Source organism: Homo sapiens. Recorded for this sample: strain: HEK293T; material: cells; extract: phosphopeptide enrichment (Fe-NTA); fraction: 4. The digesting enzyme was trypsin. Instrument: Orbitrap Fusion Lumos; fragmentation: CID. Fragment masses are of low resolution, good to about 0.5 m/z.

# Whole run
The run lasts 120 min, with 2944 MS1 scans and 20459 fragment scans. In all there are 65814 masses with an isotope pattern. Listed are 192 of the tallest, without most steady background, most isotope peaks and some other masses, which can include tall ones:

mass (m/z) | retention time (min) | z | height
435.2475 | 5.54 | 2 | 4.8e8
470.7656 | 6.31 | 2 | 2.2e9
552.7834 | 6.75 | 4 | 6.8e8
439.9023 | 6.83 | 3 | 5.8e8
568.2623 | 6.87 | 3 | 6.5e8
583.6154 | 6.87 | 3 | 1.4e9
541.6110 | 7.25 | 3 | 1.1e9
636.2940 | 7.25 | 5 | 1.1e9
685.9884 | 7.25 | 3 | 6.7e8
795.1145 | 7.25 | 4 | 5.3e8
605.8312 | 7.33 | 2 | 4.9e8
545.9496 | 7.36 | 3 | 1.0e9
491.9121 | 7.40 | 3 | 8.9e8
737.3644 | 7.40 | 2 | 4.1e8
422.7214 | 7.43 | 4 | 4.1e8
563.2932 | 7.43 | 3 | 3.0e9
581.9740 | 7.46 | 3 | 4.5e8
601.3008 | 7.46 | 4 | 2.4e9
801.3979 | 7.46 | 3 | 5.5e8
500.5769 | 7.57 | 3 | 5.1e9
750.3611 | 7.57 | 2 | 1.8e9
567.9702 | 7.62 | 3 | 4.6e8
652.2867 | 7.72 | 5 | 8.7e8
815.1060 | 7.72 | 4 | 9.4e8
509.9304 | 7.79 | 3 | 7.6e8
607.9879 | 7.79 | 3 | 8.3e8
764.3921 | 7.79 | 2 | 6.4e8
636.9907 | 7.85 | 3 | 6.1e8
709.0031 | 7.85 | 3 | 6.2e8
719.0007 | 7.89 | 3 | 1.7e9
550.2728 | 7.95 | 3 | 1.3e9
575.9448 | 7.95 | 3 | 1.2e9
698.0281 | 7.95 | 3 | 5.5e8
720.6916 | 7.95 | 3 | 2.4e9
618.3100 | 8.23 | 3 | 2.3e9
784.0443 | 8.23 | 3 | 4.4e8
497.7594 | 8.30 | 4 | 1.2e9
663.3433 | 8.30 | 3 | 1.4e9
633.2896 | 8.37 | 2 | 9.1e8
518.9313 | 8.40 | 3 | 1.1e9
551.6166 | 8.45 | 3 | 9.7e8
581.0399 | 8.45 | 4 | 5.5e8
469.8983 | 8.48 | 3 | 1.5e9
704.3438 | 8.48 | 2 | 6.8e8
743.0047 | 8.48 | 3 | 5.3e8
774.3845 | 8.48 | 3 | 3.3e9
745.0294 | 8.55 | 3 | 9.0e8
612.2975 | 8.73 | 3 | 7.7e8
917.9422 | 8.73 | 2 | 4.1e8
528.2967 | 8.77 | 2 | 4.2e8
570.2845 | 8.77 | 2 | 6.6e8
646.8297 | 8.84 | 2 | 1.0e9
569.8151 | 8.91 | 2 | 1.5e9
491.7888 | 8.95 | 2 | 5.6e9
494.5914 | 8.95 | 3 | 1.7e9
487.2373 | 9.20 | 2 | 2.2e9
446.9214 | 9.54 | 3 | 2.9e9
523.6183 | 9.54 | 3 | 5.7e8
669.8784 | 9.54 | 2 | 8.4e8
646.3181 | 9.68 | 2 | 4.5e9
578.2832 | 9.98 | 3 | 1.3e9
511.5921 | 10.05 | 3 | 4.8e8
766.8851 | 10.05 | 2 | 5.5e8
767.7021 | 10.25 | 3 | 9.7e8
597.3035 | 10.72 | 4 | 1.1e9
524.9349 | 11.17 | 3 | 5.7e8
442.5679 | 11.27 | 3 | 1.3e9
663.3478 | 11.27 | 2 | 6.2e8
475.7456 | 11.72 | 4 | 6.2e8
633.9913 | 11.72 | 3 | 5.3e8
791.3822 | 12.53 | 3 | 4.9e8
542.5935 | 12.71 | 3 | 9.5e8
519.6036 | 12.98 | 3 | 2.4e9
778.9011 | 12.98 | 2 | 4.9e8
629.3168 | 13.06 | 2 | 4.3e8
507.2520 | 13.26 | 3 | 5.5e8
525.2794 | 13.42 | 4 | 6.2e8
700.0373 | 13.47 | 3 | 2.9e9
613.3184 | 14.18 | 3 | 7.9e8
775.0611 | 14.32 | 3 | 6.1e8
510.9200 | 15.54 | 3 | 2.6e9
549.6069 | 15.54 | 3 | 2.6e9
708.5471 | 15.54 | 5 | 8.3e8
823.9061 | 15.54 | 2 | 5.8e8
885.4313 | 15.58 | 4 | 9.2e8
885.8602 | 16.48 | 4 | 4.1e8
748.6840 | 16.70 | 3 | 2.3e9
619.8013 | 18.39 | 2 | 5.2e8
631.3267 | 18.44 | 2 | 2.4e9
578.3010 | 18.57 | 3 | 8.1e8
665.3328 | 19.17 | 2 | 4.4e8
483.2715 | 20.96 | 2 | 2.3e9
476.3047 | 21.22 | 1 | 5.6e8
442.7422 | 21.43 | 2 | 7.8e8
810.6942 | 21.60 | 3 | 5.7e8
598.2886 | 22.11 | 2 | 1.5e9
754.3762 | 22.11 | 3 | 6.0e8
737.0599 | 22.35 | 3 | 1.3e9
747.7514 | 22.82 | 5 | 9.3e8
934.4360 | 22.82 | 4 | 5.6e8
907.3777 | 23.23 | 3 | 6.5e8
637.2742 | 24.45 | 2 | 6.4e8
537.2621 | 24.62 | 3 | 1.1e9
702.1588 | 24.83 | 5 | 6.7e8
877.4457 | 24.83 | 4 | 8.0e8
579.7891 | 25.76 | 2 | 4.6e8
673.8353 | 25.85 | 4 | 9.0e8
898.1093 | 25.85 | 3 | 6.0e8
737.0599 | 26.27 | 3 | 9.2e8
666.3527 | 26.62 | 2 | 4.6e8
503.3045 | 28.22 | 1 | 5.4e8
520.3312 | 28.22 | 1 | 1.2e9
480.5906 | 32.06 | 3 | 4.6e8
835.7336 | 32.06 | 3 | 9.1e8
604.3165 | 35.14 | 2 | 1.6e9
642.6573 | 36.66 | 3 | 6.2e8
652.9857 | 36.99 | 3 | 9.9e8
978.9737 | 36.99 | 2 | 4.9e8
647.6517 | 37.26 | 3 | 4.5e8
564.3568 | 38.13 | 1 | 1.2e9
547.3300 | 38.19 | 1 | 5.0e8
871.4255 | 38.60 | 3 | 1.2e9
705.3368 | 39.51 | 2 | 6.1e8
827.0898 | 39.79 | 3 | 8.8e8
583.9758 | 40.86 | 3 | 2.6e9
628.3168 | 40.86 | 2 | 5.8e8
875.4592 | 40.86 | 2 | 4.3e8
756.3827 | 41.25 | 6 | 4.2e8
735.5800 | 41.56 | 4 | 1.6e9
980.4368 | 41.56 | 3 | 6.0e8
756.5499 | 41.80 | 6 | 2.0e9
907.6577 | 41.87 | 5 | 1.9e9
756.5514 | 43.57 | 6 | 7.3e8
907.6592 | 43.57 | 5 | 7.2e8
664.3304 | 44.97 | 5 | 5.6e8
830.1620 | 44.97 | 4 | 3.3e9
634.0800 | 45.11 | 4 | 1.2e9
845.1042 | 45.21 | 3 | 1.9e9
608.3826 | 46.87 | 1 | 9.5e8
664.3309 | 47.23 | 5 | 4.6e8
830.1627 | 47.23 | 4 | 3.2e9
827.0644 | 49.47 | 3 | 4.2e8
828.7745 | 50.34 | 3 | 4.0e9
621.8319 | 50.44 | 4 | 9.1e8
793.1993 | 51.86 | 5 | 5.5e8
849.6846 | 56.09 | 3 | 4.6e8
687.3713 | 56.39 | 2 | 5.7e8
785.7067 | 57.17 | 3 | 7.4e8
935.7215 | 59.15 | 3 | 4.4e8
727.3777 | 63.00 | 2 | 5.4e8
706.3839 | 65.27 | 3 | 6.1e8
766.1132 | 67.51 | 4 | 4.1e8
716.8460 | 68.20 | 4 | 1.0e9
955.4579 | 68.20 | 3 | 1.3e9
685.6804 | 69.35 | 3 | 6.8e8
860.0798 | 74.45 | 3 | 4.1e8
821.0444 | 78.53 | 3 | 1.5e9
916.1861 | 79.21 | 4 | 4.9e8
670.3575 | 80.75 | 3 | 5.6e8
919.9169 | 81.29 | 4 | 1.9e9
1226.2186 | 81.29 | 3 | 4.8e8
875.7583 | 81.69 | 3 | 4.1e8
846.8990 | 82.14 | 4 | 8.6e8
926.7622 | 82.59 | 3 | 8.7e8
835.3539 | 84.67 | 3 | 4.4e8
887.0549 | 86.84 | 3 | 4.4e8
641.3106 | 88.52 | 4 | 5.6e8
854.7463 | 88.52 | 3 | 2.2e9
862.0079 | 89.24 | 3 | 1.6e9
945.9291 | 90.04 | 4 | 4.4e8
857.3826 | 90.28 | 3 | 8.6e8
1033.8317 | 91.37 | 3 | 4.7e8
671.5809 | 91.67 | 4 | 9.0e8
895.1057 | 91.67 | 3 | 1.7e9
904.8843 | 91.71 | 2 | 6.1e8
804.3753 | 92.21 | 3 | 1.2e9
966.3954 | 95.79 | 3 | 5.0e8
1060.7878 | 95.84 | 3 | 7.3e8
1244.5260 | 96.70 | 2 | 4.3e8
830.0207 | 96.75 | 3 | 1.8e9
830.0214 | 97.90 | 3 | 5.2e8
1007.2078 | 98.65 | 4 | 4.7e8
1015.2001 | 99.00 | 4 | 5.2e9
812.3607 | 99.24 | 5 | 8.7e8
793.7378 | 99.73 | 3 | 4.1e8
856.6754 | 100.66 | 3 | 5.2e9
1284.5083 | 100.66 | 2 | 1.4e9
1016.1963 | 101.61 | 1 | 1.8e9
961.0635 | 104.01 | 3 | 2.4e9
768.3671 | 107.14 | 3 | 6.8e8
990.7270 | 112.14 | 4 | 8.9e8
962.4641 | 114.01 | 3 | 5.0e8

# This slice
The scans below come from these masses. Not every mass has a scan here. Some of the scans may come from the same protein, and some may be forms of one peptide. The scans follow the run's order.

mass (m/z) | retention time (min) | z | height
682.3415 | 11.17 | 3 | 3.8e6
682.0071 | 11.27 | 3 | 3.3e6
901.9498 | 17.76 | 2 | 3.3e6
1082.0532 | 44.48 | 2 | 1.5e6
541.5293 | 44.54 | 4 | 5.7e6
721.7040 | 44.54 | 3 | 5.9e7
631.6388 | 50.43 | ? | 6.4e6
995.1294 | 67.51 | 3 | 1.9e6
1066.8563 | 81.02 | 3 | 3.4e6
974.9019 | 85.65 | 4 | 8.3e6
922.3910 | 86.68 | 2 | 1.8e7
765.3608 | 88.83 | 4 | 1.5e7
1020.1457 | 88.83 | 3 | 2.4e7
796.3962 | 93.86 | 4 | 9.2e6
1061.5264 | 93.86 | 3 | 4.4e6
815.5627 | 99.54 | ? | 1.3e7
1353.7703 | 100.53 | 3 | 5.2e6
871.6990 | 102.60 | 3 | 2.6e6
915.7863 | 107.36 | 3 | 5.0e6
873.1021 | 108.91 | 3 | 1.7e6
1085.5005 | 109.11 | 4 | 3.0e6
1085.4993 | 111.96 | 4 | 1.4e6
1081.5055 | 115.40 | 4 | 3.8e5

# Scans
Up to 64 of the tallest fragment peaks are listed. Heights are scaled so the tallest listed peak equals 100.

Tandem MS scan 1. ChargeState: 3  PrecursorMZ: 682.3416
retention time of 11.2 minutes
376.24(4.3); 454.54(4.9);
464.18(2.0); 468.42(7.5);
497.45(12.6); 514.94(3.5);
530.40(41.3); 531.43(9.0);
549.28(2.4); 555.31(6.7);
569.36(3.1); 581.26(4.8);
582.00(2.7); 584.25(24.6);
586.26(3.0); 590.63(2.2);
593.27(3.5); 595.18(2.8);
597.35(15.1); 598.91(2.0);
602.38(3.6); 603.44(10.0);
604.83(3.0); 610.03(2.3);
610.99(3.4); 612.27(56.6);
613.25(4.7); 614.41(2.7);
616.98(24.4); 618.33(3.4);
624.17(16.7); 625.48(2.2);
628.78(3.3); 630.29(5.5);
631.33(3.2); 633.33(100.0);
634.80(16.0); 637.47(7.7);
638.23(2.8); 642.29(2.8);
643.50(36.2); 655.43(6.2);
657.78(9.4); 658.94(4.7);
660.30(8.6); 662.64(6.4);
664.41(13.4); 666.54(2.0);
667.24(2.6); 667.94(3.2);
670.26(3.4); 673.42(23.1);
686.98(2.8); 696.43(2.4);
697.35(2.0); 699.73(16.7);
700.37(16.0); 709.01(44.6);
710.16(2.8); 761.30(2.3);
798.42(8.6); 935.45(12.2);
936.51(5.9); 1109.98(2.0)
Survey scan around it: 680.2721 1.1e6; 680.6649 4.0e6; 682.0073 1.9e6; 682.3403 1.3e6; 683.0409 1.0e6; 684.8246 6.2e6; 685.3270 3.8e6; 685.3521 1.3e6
Peptide: [TMT6plex]-SPSEPAHPEATT[Phospho]PGK[TMT6plex] picked at isotope +1 (75%); else [TMT6plex]-SPSEPAHPEAT[Phospho]TPGK[TMT6plex] picked at isotope +1 (15%)
Fragment assignments for the first candidate:
612.27  b_4-H2O
709.01  b_12-H3PO4²⁺
530.40  y_3
616.98  b_10²⁺
624.17  y_9²⁺
935.45  b_7
531.43  y_3+i
798.42  b_6
468.42  b_7²⁺
555.31  y_8²⁺
936.51  b_7+i
630.29  b_4
581.26  b_9²⁺
376.24  y_1

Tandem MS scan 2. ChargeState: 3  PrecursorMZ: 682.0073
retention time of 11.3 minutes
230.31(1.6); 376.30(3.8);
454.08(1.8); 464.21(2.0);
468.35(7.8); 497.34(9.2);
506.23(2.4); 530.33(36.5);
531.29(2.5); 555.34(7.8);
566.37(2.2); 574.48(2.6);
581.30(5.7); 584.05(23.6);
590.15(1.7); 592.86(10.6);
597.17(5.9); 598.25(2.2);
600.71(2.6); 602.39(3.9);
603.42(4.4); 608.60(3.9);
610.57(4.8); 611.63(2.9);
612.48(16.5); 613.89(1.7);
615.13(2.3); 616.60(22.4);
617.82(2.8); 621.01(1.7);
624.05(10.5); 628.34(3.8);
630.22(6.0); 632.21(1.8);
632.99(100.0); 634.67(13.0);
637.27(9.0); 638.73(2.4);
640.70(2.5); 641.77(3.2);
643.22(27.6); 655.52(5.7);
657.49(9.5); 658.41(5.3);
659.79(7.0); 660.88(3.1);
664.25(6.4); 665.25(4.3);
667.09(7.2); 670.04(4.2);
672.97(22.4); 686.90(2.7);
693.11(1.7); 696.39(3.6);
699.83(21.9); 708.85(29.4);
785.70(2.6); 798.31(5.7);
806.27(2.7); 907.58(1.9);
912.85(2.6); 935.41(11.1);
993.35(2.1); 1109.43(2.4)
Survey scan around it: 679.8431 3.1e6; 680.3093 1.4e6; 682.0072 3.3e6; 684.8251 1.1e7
Peptide: [TMT6plex]-SPSEPAHPEATT[Phospho]PGK[TMT6plex] (95%)
Fragment assignments:
530.33  y_3
708.85  b_12-H3PO4²⁺
616.60  b_10²⁺
935.41  b_7
624.05  y_9²⁺
555.34  y_8²⁺
468.35  b_7²⁺
630.22  b_4
798.31  b_6
581.30  b_9²⁺
376.30  y_1
806.27  b_13²⁺
531.29  y_3+i
506.23  y_8-H3PO4²⁺
1109.43  y_8

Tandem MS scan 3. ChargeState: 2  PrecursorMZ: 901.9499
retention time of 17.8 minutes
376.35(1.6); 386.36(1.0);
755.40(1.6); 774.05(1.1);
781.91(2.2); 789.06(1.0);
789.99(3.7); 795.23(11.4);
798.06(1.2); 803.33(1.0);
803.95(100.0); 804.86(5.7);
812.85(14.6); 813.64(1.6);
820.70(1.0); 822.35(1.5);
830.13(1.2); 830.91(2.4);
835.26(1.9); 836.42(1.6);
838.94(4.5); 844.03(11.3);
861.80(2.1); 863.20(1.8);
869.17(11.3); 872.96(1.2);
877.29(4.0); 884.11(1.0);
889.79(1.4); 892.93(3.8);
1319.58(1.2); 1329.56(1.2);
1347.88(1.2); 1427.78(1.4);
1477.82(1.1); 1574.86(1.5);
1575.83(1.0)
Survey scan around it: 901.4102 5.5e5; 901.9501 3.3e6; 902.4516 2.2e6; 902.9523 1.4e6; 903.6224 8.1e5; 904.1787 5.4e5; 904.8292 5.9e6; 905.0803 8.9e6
Peptide: [TMT6plex]-RS[Phospho]LT[Phospho]NSHLEK[TMT6plex] (55%); else [TMT6plex]-RS[Phospho]LTNS[Phospho]HLEK[TMT6plex] (20%); else [TMT6plex]-RSLT[Phospho]NS[Phospho]HLEK[TMT6plex] (10%)
Fragment assignments for the first candidate:
892.93  prec-H2O²⁺
376.35  y_1
1329.56  b_9-H3PO4

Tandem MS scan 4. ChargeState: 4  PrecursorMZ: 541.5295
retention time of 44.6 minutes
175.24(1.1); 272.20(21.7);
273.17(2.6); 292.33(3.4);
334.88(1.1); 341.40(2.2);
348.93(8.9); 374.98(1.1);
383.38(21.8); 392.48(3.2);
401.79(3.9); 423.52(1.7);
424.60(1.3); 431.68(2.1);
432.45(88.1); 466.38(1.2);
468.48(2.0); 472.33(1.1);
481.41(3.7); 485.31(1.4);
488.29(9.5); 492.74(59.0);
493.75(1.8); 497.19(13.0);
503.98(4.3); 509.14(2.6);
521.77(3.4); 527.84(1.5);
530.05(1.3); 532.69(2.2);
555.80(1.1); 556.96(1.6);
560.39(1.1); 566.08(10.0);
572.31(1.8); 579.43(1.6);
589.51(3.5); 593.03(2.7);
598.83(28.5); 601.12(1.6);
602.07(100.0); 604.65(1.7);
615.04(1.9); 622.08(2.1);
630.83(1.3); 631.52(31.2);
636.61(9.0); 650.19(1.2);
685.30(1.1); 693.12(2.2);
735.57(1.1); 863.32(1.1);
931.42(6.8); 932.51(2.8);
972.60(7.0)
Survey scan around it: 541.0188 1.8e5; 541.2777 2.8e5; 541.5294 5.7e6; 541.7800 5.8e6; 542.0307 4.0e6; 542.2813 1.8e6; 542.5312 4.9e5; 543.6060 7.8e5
Peptide: [TMT6plex]-QRS[Phospho]LS[Phospho]PVAAPPLREPR (99%)
Fragment assignments:
602.07  y_11²⁺
432.45  b_5-H3PO4²⁺
631.52  b_14³⁺
598.83  b_14-H3PO4³⁺
383.38  y_3-H2O
272.20  y_2
497.19  b_2-NH3
566.08  b_8-H3PO4²⁺
636.61  y_12-H3PO4²⁺
348.93  b_4-H3PO4²⁺
503.98  y_9²⁺
401.79  y_11³⁺
292.33  b_3-H3PO4²⁺
593.03  y_11-H2O²⁺
341.40  b_3²⁺
693.12  y_13-H3PO4²⁺

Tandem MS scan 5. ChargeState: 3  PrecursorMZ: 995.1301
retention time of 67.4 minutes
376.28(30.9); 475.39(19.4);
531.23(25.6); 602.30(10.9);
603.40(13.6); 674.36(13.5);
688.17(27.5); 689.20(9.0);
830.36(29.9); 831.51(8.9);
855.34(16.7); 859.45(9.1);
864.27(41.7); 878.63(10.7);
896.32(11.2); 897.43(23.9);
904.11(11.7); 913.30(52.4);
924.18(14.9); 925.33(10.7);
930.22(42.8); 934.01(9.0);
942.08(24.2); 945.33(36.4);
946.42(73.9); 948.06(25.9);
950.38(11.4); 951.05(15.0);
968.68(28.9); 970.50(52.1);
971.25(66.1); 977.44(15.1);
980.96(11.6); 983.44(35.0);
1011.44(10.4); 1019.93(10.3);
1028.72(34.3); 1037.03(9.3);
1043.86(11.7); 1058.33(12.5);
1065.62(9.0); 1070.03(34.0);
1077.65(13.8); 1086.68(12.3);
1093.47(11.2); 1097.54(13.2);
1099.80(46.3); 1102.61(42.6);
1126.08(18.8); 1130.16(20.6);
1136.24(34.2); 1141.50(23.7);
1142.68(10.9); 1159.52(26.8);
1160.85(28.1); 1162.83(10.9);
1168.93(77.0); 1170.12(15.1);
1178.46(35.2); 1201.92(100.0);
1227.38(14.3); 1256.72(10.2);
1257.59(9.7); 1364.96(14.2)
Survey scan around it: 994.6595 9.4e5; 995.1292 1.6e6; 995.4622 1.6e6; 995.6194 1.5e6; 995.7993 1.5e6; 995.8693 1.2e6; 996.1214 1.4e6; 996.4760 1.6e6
Peptide: [TMT6plex]-SVDALDDLTPPSTAESGSRS[Phospho]PTSNGGR (80%); else another sequence or form (20%)
Fragment assignments:
913.30  y_18²⁺ or y_9-H3PO4
1099.80  b_20-H3PO4²⁺
864.27  y_17²⁺
945.33  b_7
830.36  b_6
688.17  y_7
1159.52  b_9
531.23  b_3
1141.50  b_9-H2O
1126.08  y_22-H2O²⁺
855.34  y_8
1077.65  y_21²⁺
1058.33  b_8
602.30  b_4
1142.68  b_9-H2O+i
1011.44  y_9
1019.93  y_20²⁺
1256.72  b_10
1257.59  b_10+i
689.20  y_7+i
831.51  b_6+i

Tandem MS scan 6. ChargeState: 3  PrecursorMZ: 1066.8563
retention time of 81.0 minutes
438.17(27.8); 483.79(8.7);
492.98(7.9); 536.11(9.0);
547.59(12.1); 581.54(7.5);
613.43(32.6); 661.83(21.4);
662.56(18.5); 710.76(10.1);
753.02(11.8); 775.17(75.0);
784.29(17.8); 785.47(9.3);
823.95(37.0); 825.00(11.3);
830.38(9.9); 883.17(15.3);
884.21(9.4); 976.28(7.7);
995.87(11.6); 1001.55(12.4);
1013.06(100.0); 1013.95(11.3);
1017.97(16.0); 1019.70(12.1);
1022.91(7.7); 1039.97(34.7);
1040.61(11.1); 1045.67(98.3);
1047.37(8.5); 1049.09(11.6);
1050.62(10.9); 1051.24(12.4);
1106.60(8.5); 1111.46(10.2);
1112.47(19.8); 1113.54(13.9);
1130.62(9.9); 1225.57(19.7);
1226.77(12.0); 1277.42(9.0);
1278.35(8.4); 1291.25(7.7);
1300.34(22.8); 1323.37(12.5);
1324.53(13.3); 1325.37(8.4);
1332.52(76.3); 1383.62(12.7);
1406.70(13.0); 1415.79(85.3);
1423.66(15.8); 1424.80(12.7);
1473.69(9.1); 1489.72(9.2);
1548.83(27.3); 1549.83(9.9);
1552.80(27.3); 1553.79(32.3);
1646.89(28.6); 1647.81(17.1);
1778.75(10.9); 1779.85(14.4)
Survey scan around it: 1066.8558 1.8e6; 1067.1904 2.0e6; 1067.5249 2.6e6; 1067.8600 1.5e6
Peptide: [TMT6plex]-YM[Oxidation]EDVTQIVVEPEPTAEEK[TMT6plex]PS[Phospho]PR (98%)
Fragment assignments:
1332.52  b_19²⁺
775.17  y_11²⁺ or y_12-H3PO4²⁺
823.95  y_12²⁺
613.43  y_9-H3PO4²⁺ or b_8²⁺
1553.79  b_11+i
1646.89  y_12
438.17  y_4-H3PO4
1548.83  y_12-H3PO4
1552.80  b_11
661.83  y_10-H3PO4²⁺
1112.47  b_7
1225.57  b_8
784.29  b_4
1647.81  y_12+i
1423.66  b_10
1779.85  b_13+i
1113.54  b_7+i
1324.53  b_9
1406.70  b_10-NH3
1424.80  b_10+i
1323.37  b_19-H2O²⁺
1226.77  b_8+i
1778.75  b_13
1549.83  y_12-H3PO4+i
785.47  b_4+i
536.11  y_4
1325.37  b_9+i
492.98  b_6²⁺

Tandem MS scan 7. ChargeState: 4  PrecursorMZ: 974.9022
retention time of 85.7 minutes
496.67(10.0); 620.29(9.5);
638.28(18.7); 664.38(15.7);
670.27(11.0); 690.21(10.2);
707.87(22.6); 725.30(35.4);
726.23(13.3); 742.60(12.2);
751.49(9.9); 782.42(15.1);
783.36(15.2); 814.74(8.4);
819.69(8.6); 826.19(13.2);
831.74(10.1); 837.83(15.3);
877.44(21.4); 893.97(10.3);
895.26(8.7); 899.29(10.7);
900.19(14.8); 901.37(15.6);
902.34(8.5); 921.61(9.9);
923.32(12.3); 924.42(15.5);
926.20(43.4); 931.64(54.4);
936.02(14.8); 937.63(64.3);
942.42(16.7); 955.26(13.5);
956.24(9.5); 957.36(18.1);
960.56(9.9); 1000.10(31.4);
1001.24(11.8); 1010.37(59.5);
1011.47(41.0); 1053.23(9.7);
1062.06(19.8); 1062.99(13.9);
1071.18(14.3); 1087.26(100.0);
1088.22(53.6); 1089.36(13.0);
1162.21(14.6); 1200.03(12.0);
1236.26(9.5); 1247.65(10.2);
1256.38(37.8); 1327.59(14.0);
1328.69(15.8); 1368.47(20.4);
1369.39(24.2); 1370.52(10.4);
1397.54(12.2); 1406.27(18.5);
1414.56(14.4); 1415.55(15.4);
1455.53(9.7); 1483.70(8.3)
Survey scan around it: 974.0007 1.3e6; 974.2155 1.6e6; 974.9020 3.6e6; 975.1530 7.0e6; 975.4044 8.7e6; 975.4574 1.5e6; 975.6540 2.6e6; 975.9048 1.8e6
Peptide: [TMT6plex]-GSTYSPTSPGYSPTS[Phospho]PTYSLTSPAIS[Phospho]PDDSDEEN (40%); else [TMT6plex]-GSTYSPTSPGYSPTSPTYSLTS[Phospho]PAIS[Phospho]PDDSDEEN (10%); else [TMT6plex]-GSTYSPTSPGYSPTSPTY[Phospho]SLTSPAISPDDS[Phospho]DEEN (10%); else [TMT6plex]-GSTYSPTSPGYSPTSPTYSLTSPAIS[Phospho]PDDS[Phospho]DEEN (5%); else another sequence or form (35%)
Fragment assignments for the first candidate:
1087.26  y_9
1010.37  b_8
1088.22  y_9+i
1011.47  b_8+i
725.30  b_5
1368.47  y_12
1062.06  b_18-H2O²⁺
638.28  b_4
1415.55  b_12+i
1162.21  b_20-H2O²⁺
1414.56  b_12
1071.18  b_18²⁺
1327.59  b_11
726.23  b_5+i
923.32  b_7
690.21  y_6-H2O
1455.53  y_13
620.29  b_4-H2O
1483.70  a_13

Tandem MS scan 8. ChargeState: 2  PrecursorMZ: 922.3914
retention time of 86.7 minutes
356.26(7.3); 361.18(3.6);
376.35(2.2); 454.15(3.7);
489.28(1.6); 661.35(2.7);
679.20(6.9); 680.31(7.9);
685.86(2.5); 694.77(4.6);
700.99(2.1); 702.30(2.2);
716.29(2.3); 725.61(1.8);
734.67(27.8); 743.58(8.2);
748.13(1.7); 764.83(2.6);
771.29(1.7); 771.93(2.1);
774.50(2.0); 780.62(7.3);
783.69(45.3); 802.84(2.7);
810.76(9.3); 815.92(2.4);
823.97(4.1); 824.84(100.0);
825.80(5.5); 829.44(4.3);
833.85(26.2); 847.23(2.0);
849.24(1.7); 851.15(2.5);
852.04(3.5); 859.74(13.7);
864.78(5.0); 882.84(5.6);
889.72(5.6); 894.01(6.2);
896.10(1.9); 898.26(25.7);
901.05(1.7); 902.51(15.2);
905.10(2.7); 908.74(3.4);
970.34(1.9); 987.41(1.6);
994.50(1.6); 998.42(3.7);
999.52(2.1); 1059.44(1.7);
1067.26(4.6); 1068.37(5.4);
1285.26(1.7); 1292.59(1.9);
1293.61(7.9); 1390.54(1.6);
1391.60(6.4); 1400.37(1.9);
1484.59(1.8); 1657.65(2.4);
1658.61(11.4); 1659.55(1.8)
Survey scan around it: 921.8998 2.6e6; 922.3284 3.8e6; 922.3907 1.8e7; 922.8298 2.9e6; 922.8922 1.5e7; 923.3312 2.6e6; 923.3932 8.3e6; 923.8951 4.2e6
Peptide: [TMT6plex]-GS[Phospho]PHYFS[Phospho]PFRPY (99%)
Fragment assignments:
783.69  b_10²⁺
734.67  b_10-H3PO4²⁺
1293.61  y_9
356.26  b_2-H3PO4
679.20  y_5
1391.60  b_9-H2O
1067.26  b_7-H3PO4
829.44  y_6-NH3
998.42  b_6
454.15  b_2
661.35  y_5-H2O
999.52  b_6+i
1292.59  y_10-H3PO4

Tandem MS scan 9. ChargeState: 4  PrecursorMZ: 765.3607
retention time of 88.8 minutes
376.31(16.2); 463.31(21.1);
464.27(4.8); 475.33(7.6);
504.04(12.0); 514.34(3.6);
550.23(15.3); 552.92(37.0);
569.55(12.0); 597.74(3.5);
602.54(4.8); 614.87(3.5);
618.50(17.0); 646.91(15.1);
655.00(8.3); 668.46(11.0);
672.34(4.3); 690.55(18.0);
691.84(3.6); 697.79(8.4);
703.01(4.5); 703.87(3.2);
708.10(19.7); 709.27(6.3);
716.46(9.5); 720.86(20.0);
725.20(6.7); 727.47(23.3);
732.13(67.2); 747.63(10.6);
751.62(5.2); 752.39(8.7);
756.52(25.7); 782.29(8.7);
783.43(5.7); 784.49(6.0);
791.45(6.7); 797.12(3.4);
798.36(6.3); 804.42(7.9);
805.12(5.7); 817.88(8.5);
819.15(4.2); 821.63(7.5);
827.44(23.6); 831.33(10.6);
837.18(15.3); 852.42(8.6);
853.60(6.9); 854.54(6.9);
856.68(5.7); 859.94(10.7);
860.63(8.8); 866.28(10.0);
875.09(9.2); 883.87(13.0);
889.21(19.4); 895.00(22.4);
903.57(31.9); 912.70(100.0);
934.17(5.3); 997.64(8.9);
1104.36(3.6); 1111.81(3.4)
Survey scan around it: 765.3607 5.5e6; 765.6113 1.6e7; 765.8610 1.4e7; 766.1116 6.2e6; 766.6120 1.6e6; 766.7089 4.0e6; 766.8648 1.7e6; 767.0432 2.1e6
Peptide: [TMT6plex]-ILLVDS[Phospho]PGMGNADDEQQEEGTSSK[TMT6plex] (99%)
Fragment assignments:
912.70  y_15²⁺
552.92  b_8²⁺
903.57  y_15-H2O²⁺
463.31  y_2
690.55  b_12-H3PO4²⁺
376.31  y_1
550.23  y_3
883.87  y_14²⁺
569.55  b_3 or b_9-H3PO4²⁺
668.46  b_4
852.42  b_6-H3PO4
854.54  b_14²⁺
791.45  y_12²⁺
934.17  b_16-H3PO4²⁺
464.27  y_2+i
1104.36  b_8

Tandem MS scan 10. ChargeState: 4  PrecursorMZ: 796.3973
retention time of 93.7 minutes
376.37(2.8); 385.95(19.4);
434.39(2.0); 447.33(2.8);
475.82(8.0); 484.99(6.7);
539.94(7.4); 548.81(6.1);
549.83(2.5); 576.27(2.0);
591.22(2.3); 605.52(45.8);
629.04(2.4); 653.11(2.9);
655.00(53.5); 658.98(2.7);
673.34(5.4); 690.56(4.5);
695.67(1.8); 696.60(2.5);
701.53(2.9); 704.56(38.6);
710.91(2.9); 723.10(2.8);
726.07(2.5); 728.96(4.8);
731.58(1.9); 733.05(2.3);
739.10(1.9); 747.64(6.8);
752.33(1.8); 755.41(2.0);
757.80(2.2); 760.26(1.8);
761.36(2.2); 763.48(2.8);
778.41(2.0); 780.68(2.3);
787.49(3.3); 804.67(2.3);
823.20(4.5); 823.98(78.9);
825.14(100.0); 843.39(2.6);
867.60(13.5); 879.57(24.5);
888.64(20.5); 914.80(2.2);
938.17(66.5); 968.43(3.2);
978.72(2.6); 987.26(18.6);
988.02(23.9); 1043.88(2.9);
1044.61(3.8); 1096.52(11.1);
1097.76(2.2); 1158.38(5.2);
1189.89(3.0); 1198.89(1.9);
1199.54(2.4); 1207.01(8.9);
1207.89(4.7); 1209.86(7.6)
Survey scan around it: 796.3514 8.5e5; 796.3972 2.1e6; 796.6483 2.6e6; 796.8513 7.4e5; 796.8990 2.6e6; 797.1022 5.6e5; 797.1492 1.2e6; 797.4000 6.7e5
Relative to scan 6, this peptide measures about 15.99 Da lighter. Shared peaks include that scan's y_12²⁺. Shifted by that mass: that scan's b_7 to 1096.52, b_8 to 1209.86.
Peptide: [TMT6plex]-YMEDVTQIVVEPEPTAEEK[TMT6plex]PS[Phospho]PR (98%)
Fragment assignments:
823.98  y_12²⁺
938.17  y_14²⁺
655.00  b_9²⁺
605.52  b_8²⁺
704.56  b_10²⁺
879.57  y_13-H2O²⁺
888.64  y_13²⁺
867.60  b_5
1096.52  b_7
1209.86  b_8

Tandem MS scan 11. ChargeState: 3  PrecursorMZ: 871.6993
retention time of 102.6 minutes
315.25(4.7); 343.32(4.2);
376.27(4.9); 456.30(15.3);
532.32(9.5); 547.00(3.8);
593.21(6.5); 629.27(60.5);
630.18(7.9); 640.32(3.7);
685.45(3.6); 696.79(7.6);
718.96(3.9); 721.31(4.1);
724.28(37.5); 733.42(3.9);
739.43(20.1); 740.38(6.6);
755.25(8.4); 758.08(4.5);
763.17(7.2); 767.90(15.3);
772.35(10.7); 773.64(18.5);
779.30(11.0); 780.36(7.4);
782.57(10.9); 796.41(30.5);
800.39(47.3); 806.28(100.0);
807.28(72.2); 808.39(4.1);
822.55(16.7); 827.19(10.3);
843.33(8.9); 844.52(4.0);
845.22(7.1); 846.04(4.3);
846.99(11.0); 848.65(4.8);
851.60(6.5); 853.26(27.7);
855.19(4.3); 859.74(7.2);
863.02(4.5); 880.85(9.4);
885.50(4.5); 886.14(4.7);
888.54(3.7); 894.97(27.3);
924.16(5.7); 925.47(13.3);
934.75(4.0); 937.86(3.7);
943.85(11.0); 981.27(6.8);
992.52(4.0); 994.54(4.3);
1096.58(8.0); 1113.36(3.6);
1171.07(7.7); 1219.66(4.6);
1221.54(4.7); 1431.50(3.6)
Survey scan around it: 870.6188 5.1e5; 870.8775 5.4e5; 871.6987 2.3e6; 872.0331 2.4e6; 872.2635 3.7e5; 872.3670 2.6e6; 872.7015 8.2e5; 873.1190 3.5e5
Peptide: [TMT6plex]-LLPSVWS[Phospho]ES[Phospho]EDGAGS[Phospho]PPPYR (95%)
Fragment assignments:
629.27  y_5
796.41  y_6
853.26  y_7
739.43  b_5
767.90  b_11-H3PO4²⁺
456.30  b_2
925.47  b_6
779.30  y_6-NH3
943.85  b_15-H3PO4²⁺
532.32  y_4
880.85  b_13²⁺
755.25  y_7-H3PO4
1096.58  y_10
630.18  y_5+i
1171.07  b_19-H3PO4²⁺
696.79  y_12²⁺
981.27  y_9
740.38  b_5+i
924.16  y_8
1221.54  b_8
994.54  b_7-H3PO4
343.32  b_1
992.52  b_16-H3PO4²⁺
640.32  b_4
937.86  y_15²⁺

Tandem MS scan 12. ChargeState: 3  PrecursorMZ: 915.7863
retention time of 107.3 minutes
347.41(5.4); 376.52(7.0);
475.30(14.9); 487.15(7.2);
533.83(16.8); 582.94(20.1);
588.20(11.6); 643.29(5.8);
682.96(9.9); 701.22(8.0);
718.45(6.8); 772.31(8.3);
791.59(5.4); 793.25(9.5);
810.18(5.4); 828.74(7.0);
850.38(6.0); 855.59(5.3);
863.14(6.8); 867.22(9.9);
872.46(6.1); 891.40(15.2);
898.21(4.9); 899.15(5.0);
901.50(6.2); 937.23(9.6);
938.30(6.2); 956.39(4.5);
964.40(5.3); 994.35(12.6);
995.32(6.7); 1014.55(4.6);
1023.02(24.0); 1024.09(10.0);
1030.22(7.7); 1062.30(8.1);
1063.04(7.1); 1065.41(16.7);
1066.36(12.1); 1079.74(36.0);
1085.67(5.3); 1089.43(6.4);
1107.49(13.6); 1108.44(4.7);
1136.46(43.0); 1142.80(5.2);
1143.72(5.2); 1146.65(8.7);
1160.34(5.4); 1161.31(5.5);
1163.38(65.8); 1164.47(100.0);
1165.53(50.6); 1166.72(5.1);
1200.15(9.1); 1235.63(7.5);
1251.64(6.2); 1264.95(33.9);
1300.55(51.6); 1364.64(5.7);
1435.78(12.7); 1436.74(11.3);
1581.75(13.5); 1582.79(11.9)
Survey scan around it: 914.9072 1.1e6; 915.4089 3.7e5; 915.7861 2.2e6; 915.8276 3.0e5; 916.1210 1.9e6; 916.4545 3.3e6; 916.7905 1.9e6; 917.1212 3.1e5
Peptide: [TMT6plex]-EGASS[Phospho]PVQVPGPVAASTEALLQEAQ (70%); else [TMT6plex]-EGAS[Phospho]SPVQVPGPVAASTEALLQEAQ (25%)
Fragment assignments for the first candidate:
1164.47  b_9
1300.55  b_24²⁺ or b_11-H2O
1165.53  b_9+i
1136.46  b_21²⁺
1079.74  b_20²⁺
1264.95  b_23²⁺
1023.02  b_19²⁺
1065.41  b_8
475.30  y_4
1581.75  y_16
1066.36  b_8+i
1582.79  y_16+i
588.20  y_5
937.23  b_7
793.25  b_14²⁺
1200.15  b_22²⁺
772.31  y_7
701.22  y_6
487.15  b_3
1089.43  y_10
1251.64  b_24-H3PO4²⁺
901.50  y_8
938.30  b_7+i
872.46  b_16²⁺
643.29  b_5-H3PO4

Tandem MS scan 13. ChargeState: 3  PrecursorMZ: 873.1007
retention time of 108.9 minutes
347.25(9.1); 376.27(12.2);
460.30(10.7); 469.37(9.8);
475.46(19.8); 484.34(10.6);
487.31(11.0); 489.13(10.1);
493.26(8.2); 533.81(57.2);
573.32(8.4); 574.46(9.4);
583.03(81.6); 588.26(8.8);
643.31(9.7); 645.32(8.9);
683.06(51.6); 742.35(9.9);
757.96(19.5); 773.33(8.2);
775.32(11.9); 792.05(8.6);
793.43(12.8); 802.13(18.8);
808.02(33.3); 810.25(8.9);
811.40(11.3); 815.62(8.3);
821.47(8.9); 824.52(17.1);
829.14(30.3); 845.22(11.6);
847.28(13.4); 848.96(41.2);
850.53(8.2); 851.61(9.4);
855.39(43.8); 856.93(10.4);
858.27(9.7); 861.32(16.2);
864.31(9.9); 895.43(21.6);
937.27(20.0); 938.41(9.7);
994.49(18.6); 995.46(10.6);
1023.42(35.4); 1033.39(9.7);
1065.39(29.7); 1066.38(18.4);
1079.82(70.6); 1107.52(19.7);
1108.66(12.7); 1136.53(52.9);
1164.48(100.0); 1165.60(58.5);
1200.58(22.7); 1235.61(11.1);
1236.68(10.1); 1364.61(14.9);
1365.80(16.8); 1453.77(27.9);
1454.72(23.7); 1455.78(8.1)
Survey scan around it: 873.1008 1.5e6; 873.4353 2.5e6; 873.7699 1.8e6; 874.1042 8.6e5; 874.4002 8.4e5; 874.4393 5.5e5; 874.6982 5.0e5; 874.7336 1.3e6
Peptide: [TMT6plex]-EGASS[Phospho]PVQVPGPVAASTEALLQEA (80%); else [TMT6plex]-EGAS[Phospho]SPVQVPGPVAASTEALLQEA (5%)
Fragment assignments for the first candidate:
1164.48  b_9
1079.82  b_20²⁺
1165.60  b_9+i
1136.53  b_21²⁺
1023.42  b_19²⁺
829.14  b_15²⁺
1065.39  b_8
1453.77  y_15
1454.72  y_15+i
1200.58  b_22²⁺
937.27  b_7
757.96  b_13²⁺
1066.38  b_8+i
793.43  b_14²⁺
487.31  b_3
460.30  y_4
643.31  b_5-H3PO4
347.25  y_3
810.25  a_6
573.32  y_5
773.33  y_7

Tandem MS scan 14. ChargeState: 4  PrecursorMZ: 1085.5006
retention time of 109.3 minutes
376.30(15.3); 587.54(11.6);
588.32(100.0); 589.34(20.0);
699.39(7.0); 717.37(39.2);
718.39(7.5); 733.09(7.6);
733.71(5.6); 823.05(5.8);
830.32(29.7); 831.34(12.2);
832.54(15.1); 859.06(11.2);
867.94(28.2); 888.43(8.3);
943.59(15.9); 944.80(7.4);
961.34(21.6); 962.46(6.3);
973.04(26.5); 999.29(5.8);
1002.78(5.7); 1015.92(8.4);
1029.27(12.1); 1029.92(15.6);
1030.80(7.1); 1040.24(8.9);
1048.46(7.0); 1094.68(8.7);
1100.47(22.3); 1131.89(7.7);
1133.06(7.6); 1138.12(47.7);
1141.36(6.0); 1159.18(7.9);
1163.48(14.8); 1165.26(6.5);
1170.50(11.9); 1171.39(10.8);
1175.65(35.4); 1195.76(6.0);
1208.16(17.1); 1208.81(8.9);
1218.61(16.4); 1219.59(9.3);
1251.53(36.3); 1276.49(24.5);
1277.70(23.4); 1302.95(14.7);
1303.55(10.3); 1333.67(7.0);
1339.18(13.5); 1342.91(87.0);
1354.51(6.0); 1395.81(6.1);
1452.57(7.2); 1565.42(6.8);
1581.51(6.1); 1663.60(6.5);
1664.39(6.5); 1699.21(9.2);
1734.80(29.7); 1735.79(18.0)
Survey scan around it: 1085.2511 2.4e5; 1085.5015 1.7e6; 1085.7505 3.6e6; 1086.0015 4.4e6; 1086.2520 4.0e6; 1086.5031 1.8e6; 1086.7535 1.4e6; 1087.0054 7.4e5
Peptide: [TMT6plex]-MDTGVEVSDIGSQDAPIILS[Phospho]DS[Phospho]EEEEM[Oxidation]IILEPDK[TMT6plex] (90%)
Fragment assignments:
588.32  y_3
717.37  y_4
1734.80  b_15
830.32  y_5
867.94  b_15²⁺
973.04  b_17²⁺
1276.49  b_10
961.34  b_7
589.34  y_3+i
1735.79  b_15+i
943.59  y_6
1029.92  b_18²⁺
376.30  y_1
832.54  b_14²⁺
1163.48  b_9
1302.95  y_19²⁺
831.34  y_5+i
1699.21  b_28²⁺
718.39  y_4+i
1048.46  b_8
699.39  y_4-H2O
1333.67  b_11
1663.60  b_14
962.46  b_7+i
1141.36  y_16²⁺

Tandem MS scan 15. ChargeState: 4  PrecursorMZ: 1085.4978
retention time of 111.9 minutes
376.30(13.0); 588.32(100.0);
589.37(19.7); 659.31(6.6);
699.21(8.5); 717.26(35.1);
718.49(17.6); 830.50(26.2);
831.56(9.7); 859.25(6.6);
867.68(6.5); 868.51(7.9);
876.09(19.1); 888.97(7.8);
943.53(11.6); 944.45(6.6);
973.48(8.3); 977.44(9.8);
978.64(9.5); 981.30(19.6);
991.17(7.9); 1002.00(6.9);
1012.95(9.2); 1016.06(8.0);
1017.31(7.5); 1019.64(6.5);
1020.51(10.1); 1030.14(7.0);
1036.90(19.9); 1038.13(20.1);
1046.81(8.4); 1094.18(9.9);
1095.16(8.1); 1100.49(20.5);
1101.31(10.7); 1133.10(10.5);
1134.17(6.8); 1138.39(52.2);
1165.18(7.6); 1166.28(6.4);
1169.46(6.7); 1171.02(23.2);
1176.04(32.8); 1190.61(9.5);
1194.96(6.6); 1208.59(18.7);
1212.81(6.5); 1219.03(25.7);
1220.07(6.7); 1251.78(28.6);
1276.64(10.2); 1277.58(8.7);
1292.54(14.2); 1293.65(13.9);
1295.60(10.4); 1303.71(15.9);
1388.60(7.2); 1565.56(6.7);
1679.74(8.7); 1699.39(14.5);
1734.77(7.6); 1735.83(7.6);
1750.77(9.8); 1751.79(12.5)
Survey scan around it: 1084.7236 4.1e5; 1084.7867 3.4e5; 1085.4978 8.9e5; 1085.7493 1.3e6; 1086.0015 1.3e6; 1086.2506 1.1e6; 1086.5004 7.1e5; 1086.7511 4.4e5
The same precursor as scan 14, but 3 min later. A modification may sit on another residue here, which would move the fragments between the two sites. The peaks in common include that scan's y_1, y_3, y_4, y_5 and y_6.
Peptide: [TMT6plex]-M[Oxidation]DTGVEVSDIGSQDAPIILS[Phospho]DS[Phospho]EEEEMIILEPDK[TMT6plex] (75%); else [TMT6plex]-M[Oxidation]DTGVEVSDIGS[Phospho]QDAPIILSDS[Phospho]EEEEMIILEPDK[TMT6plex] (5%); else another sequence or form (20%)
Fragment assignments for the first candidate:
588.32  y_3
717.26  y_4
830.50  y_5
589.37  y_3+i
981.30  b_17²⁺
876.09  b_15²⁺
1292.54  b_10
1293.65  b_10+i
376.30  y_1
1751.79  b_15+i
943.53  y_6
1094.18  b_19²⁺
1750.77  b_15
977.44  b_7
831.56  y_5+i
1679.74  b_14
699.21  y_4-H2O
1388.60  y_21²⁺

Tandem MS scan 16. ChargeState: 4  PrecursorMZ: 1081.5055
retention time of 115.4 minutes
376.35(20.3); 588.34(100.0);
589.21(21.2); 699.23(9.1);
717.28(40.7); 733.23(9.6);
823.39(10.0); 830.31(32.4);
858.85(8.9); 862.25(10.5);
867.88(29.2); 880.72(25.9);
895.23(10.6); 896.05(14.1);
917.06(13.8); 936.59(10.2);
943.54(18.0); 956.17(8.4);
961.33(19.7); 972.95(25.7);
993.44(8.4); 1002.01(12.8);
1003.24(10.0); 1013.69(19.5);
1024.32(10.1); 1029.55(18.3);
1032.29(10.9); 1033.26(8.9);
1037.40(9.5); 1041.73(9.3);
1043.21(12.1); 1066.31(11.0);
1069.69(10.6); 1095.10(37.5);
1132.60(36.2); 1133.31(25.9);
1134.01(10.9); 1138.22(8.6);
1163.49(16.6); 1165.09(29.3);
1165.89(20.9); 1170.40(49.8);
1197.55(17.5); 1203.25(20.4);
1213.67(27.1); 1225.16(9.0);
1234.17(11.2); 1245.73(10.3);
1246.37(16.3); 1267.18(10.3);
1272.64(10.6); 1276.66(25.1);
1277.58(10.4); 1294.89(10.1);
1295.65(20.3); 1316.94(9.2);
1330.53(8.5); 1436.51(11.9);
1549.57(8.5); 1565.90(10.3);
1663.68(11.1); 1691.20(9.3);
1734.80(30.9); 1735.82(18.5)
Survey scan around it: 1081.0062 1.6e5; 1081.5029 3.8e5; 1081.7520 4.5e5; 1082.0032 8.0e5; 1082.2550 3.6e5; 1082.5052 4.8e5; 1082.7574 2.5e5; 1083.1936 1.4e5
Relative to scan 14, the neutral mass is about 15.98 Da lighter. Recurring here: scan 14's b_15, b_17²⁺, b_18²⁺, y_1, y_3, y_4, y_5 and y_6. Moved by the same mass, divided by the ion's charge: scan 14's b_28²⁺ to 1691.20.
Peptide: [TMT6plex]-MDTGVEVSDIGSQDAPIILS[Phospho]DS[Phospho]EEEEMIILEPDK[TMT6plex] (90%)
Fragment assignments:
588.34  y_3
717.28  y_4
830.31  y_5
1734.80  b_15
972.95  b_17²⁺
1276.66  b_10
589.21  y_3+i
376.35  y_1
961.33  b_7
1735.82  b_15+i
1029.55  b_18²⁺
943.54  y_6
1197.55  y_18-H3PO4²⁺
1163.49  b_9
1246.37  y_19-H3PO4²⁺ or y_18²⁺
1663.68  b_14
862.25  b_6
1277.58  b_10+i
733.23  b_5
1691.20  b_28²⁺
1330.53  y_20²⁺
993.44  y_14²⁺

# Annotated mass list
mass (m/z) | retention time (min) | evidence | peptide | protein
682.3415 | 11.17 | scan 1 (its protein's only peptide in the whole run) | [TMT6plex]-SPSEPAHPEATT[Phospho]PGK[TMT6plex] picked at isotope +1 (site uncertain) | MPND (rests on one peptide)
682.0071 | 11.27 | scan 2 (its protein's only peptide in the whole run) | [TMT6plex]-SPSEPAHPEATT[Phospho]PGK[TMT6plex] | MPND (rests on one peptide)
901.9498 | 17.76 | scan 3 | [TMT6plex]-RS[Phospho]LT[Phospho]NSHLEK[TMT6plex] (site uncertain) | SLC38A1
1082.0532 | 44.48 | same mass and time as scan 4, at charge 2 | [TMT6plex]-QRS[Phospho]LS[Phospho]PVAAPPLREPR | RBM15B
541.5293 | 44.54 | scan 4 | [TMT6plex]-QRS[Phospho]LS[Phospho]PVAAPPLREPR | RBM15B
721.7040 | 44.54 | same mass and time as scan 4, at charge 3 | [TMT6plex]-QRS[Phospho]LS[Phospho]PVAAPPLREPR | RBM15B
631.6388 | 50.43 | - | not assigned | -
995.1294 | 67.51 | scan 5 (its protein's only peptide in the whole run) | [TMT6plex]-SVDALDDLTPPSTAESGSRS[Phospho]PTSNGGR (uncertain) | LSR, if the peptide is right (rests on one peptide)
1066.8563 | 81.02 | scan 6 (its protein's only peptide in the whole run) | [TMT6plex]-YM[Oxidation]EDVTQIVVEPEPTAEEK[TMT6plex]PS[Phospho]PR | PPM1D (rests on one peptide)
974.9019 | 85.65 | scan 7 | [TMT6plex]-GSTYSPTSPGYSPTS[Phospho]PTYSLTSPAIS[Phospho]PDDSDEEN (only a guess) | POLR2A, if the peptide is right
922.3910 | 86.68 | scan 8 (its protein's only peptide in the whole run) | [TMT6plex]-GS[Phospho]PHYFS[Phospho]PFRPY | SRSF9 (rests on one peptide)
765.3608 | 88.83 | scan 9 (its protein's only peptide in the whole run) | [TMT6plex]-ILLVDS[Phospho]PGMGNADDEQQEEGTSSK[TMT6plex] | GTF3C4 (rests on one peptide)
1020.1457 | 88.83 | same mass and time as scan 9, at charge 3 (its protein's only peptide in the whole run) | [TMT6plex]-ILLVDS[Phospho]PGMGNADDEQQEEGTSSK[TMT6plex] | GTF3C4 (rests on one peptide)
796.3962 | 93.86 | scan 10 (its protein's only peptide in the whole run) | [TMT6plex]-YMEDVTQIVVEPEPTAEEK[TMT6plex]PS[Phospho]PR | PPM1D (rests on one peptide)
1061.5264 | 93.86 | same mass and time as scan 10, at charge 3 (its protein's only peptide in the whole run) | [TMT6plex]-YMEDVTQIVVEPEPTAEEK[TMT6plex]PS[Phospho]PR | PPM1D (rests on one peptide)
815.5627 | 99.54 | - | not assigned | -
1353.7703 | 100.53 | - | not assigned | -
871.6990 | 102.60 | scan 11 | [TMT6plex]-LLPSVWS[Phospho]ES[Phospho]EDGAGS[Phospho]PPPYR | MBD1
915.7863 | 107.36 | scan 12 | [TMT6plex]-EGASS[Phospho]PVQVPGPVAASTEALLQEAQ (site uncertain) | MBD1
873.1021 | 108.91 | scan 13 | [TMT6plex]-EGASS[Phospho]PVQVPGPVAASTEALLQEA (site uncertain) | MBD1
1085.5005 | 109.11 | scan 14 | [TMT6plex]-MDTGVEVSDIGSQDAPIILS[Phospho]DS[Phospho]EEEEM[Oxidation]IILEPDK[TMT6plex] | EXOSC9
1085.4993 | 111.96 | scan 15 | [TMT6plex]-M[Oxidation]DTGVEVSDIGSQDAPIILS[Phospho]DS[Phospho]EEEEMIILEPDK[TMT6plex] (site uncertain) | EXOSC9
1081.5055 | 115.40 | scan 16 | [TMT6plex]-MDTGVEVSDIGSQDAPIILS[Phospho]DS[Phospho]EEEEMIILEPDK[TMT6plex] | EXOSC9

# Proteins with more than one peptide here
- Scans 11, 12 and 13: 3 peptides of Methyl-CpG-binding domain protein 1 (MBD1, Q9UIS9). These scans cover residues 385-404 and 461-485 of its 605 residues.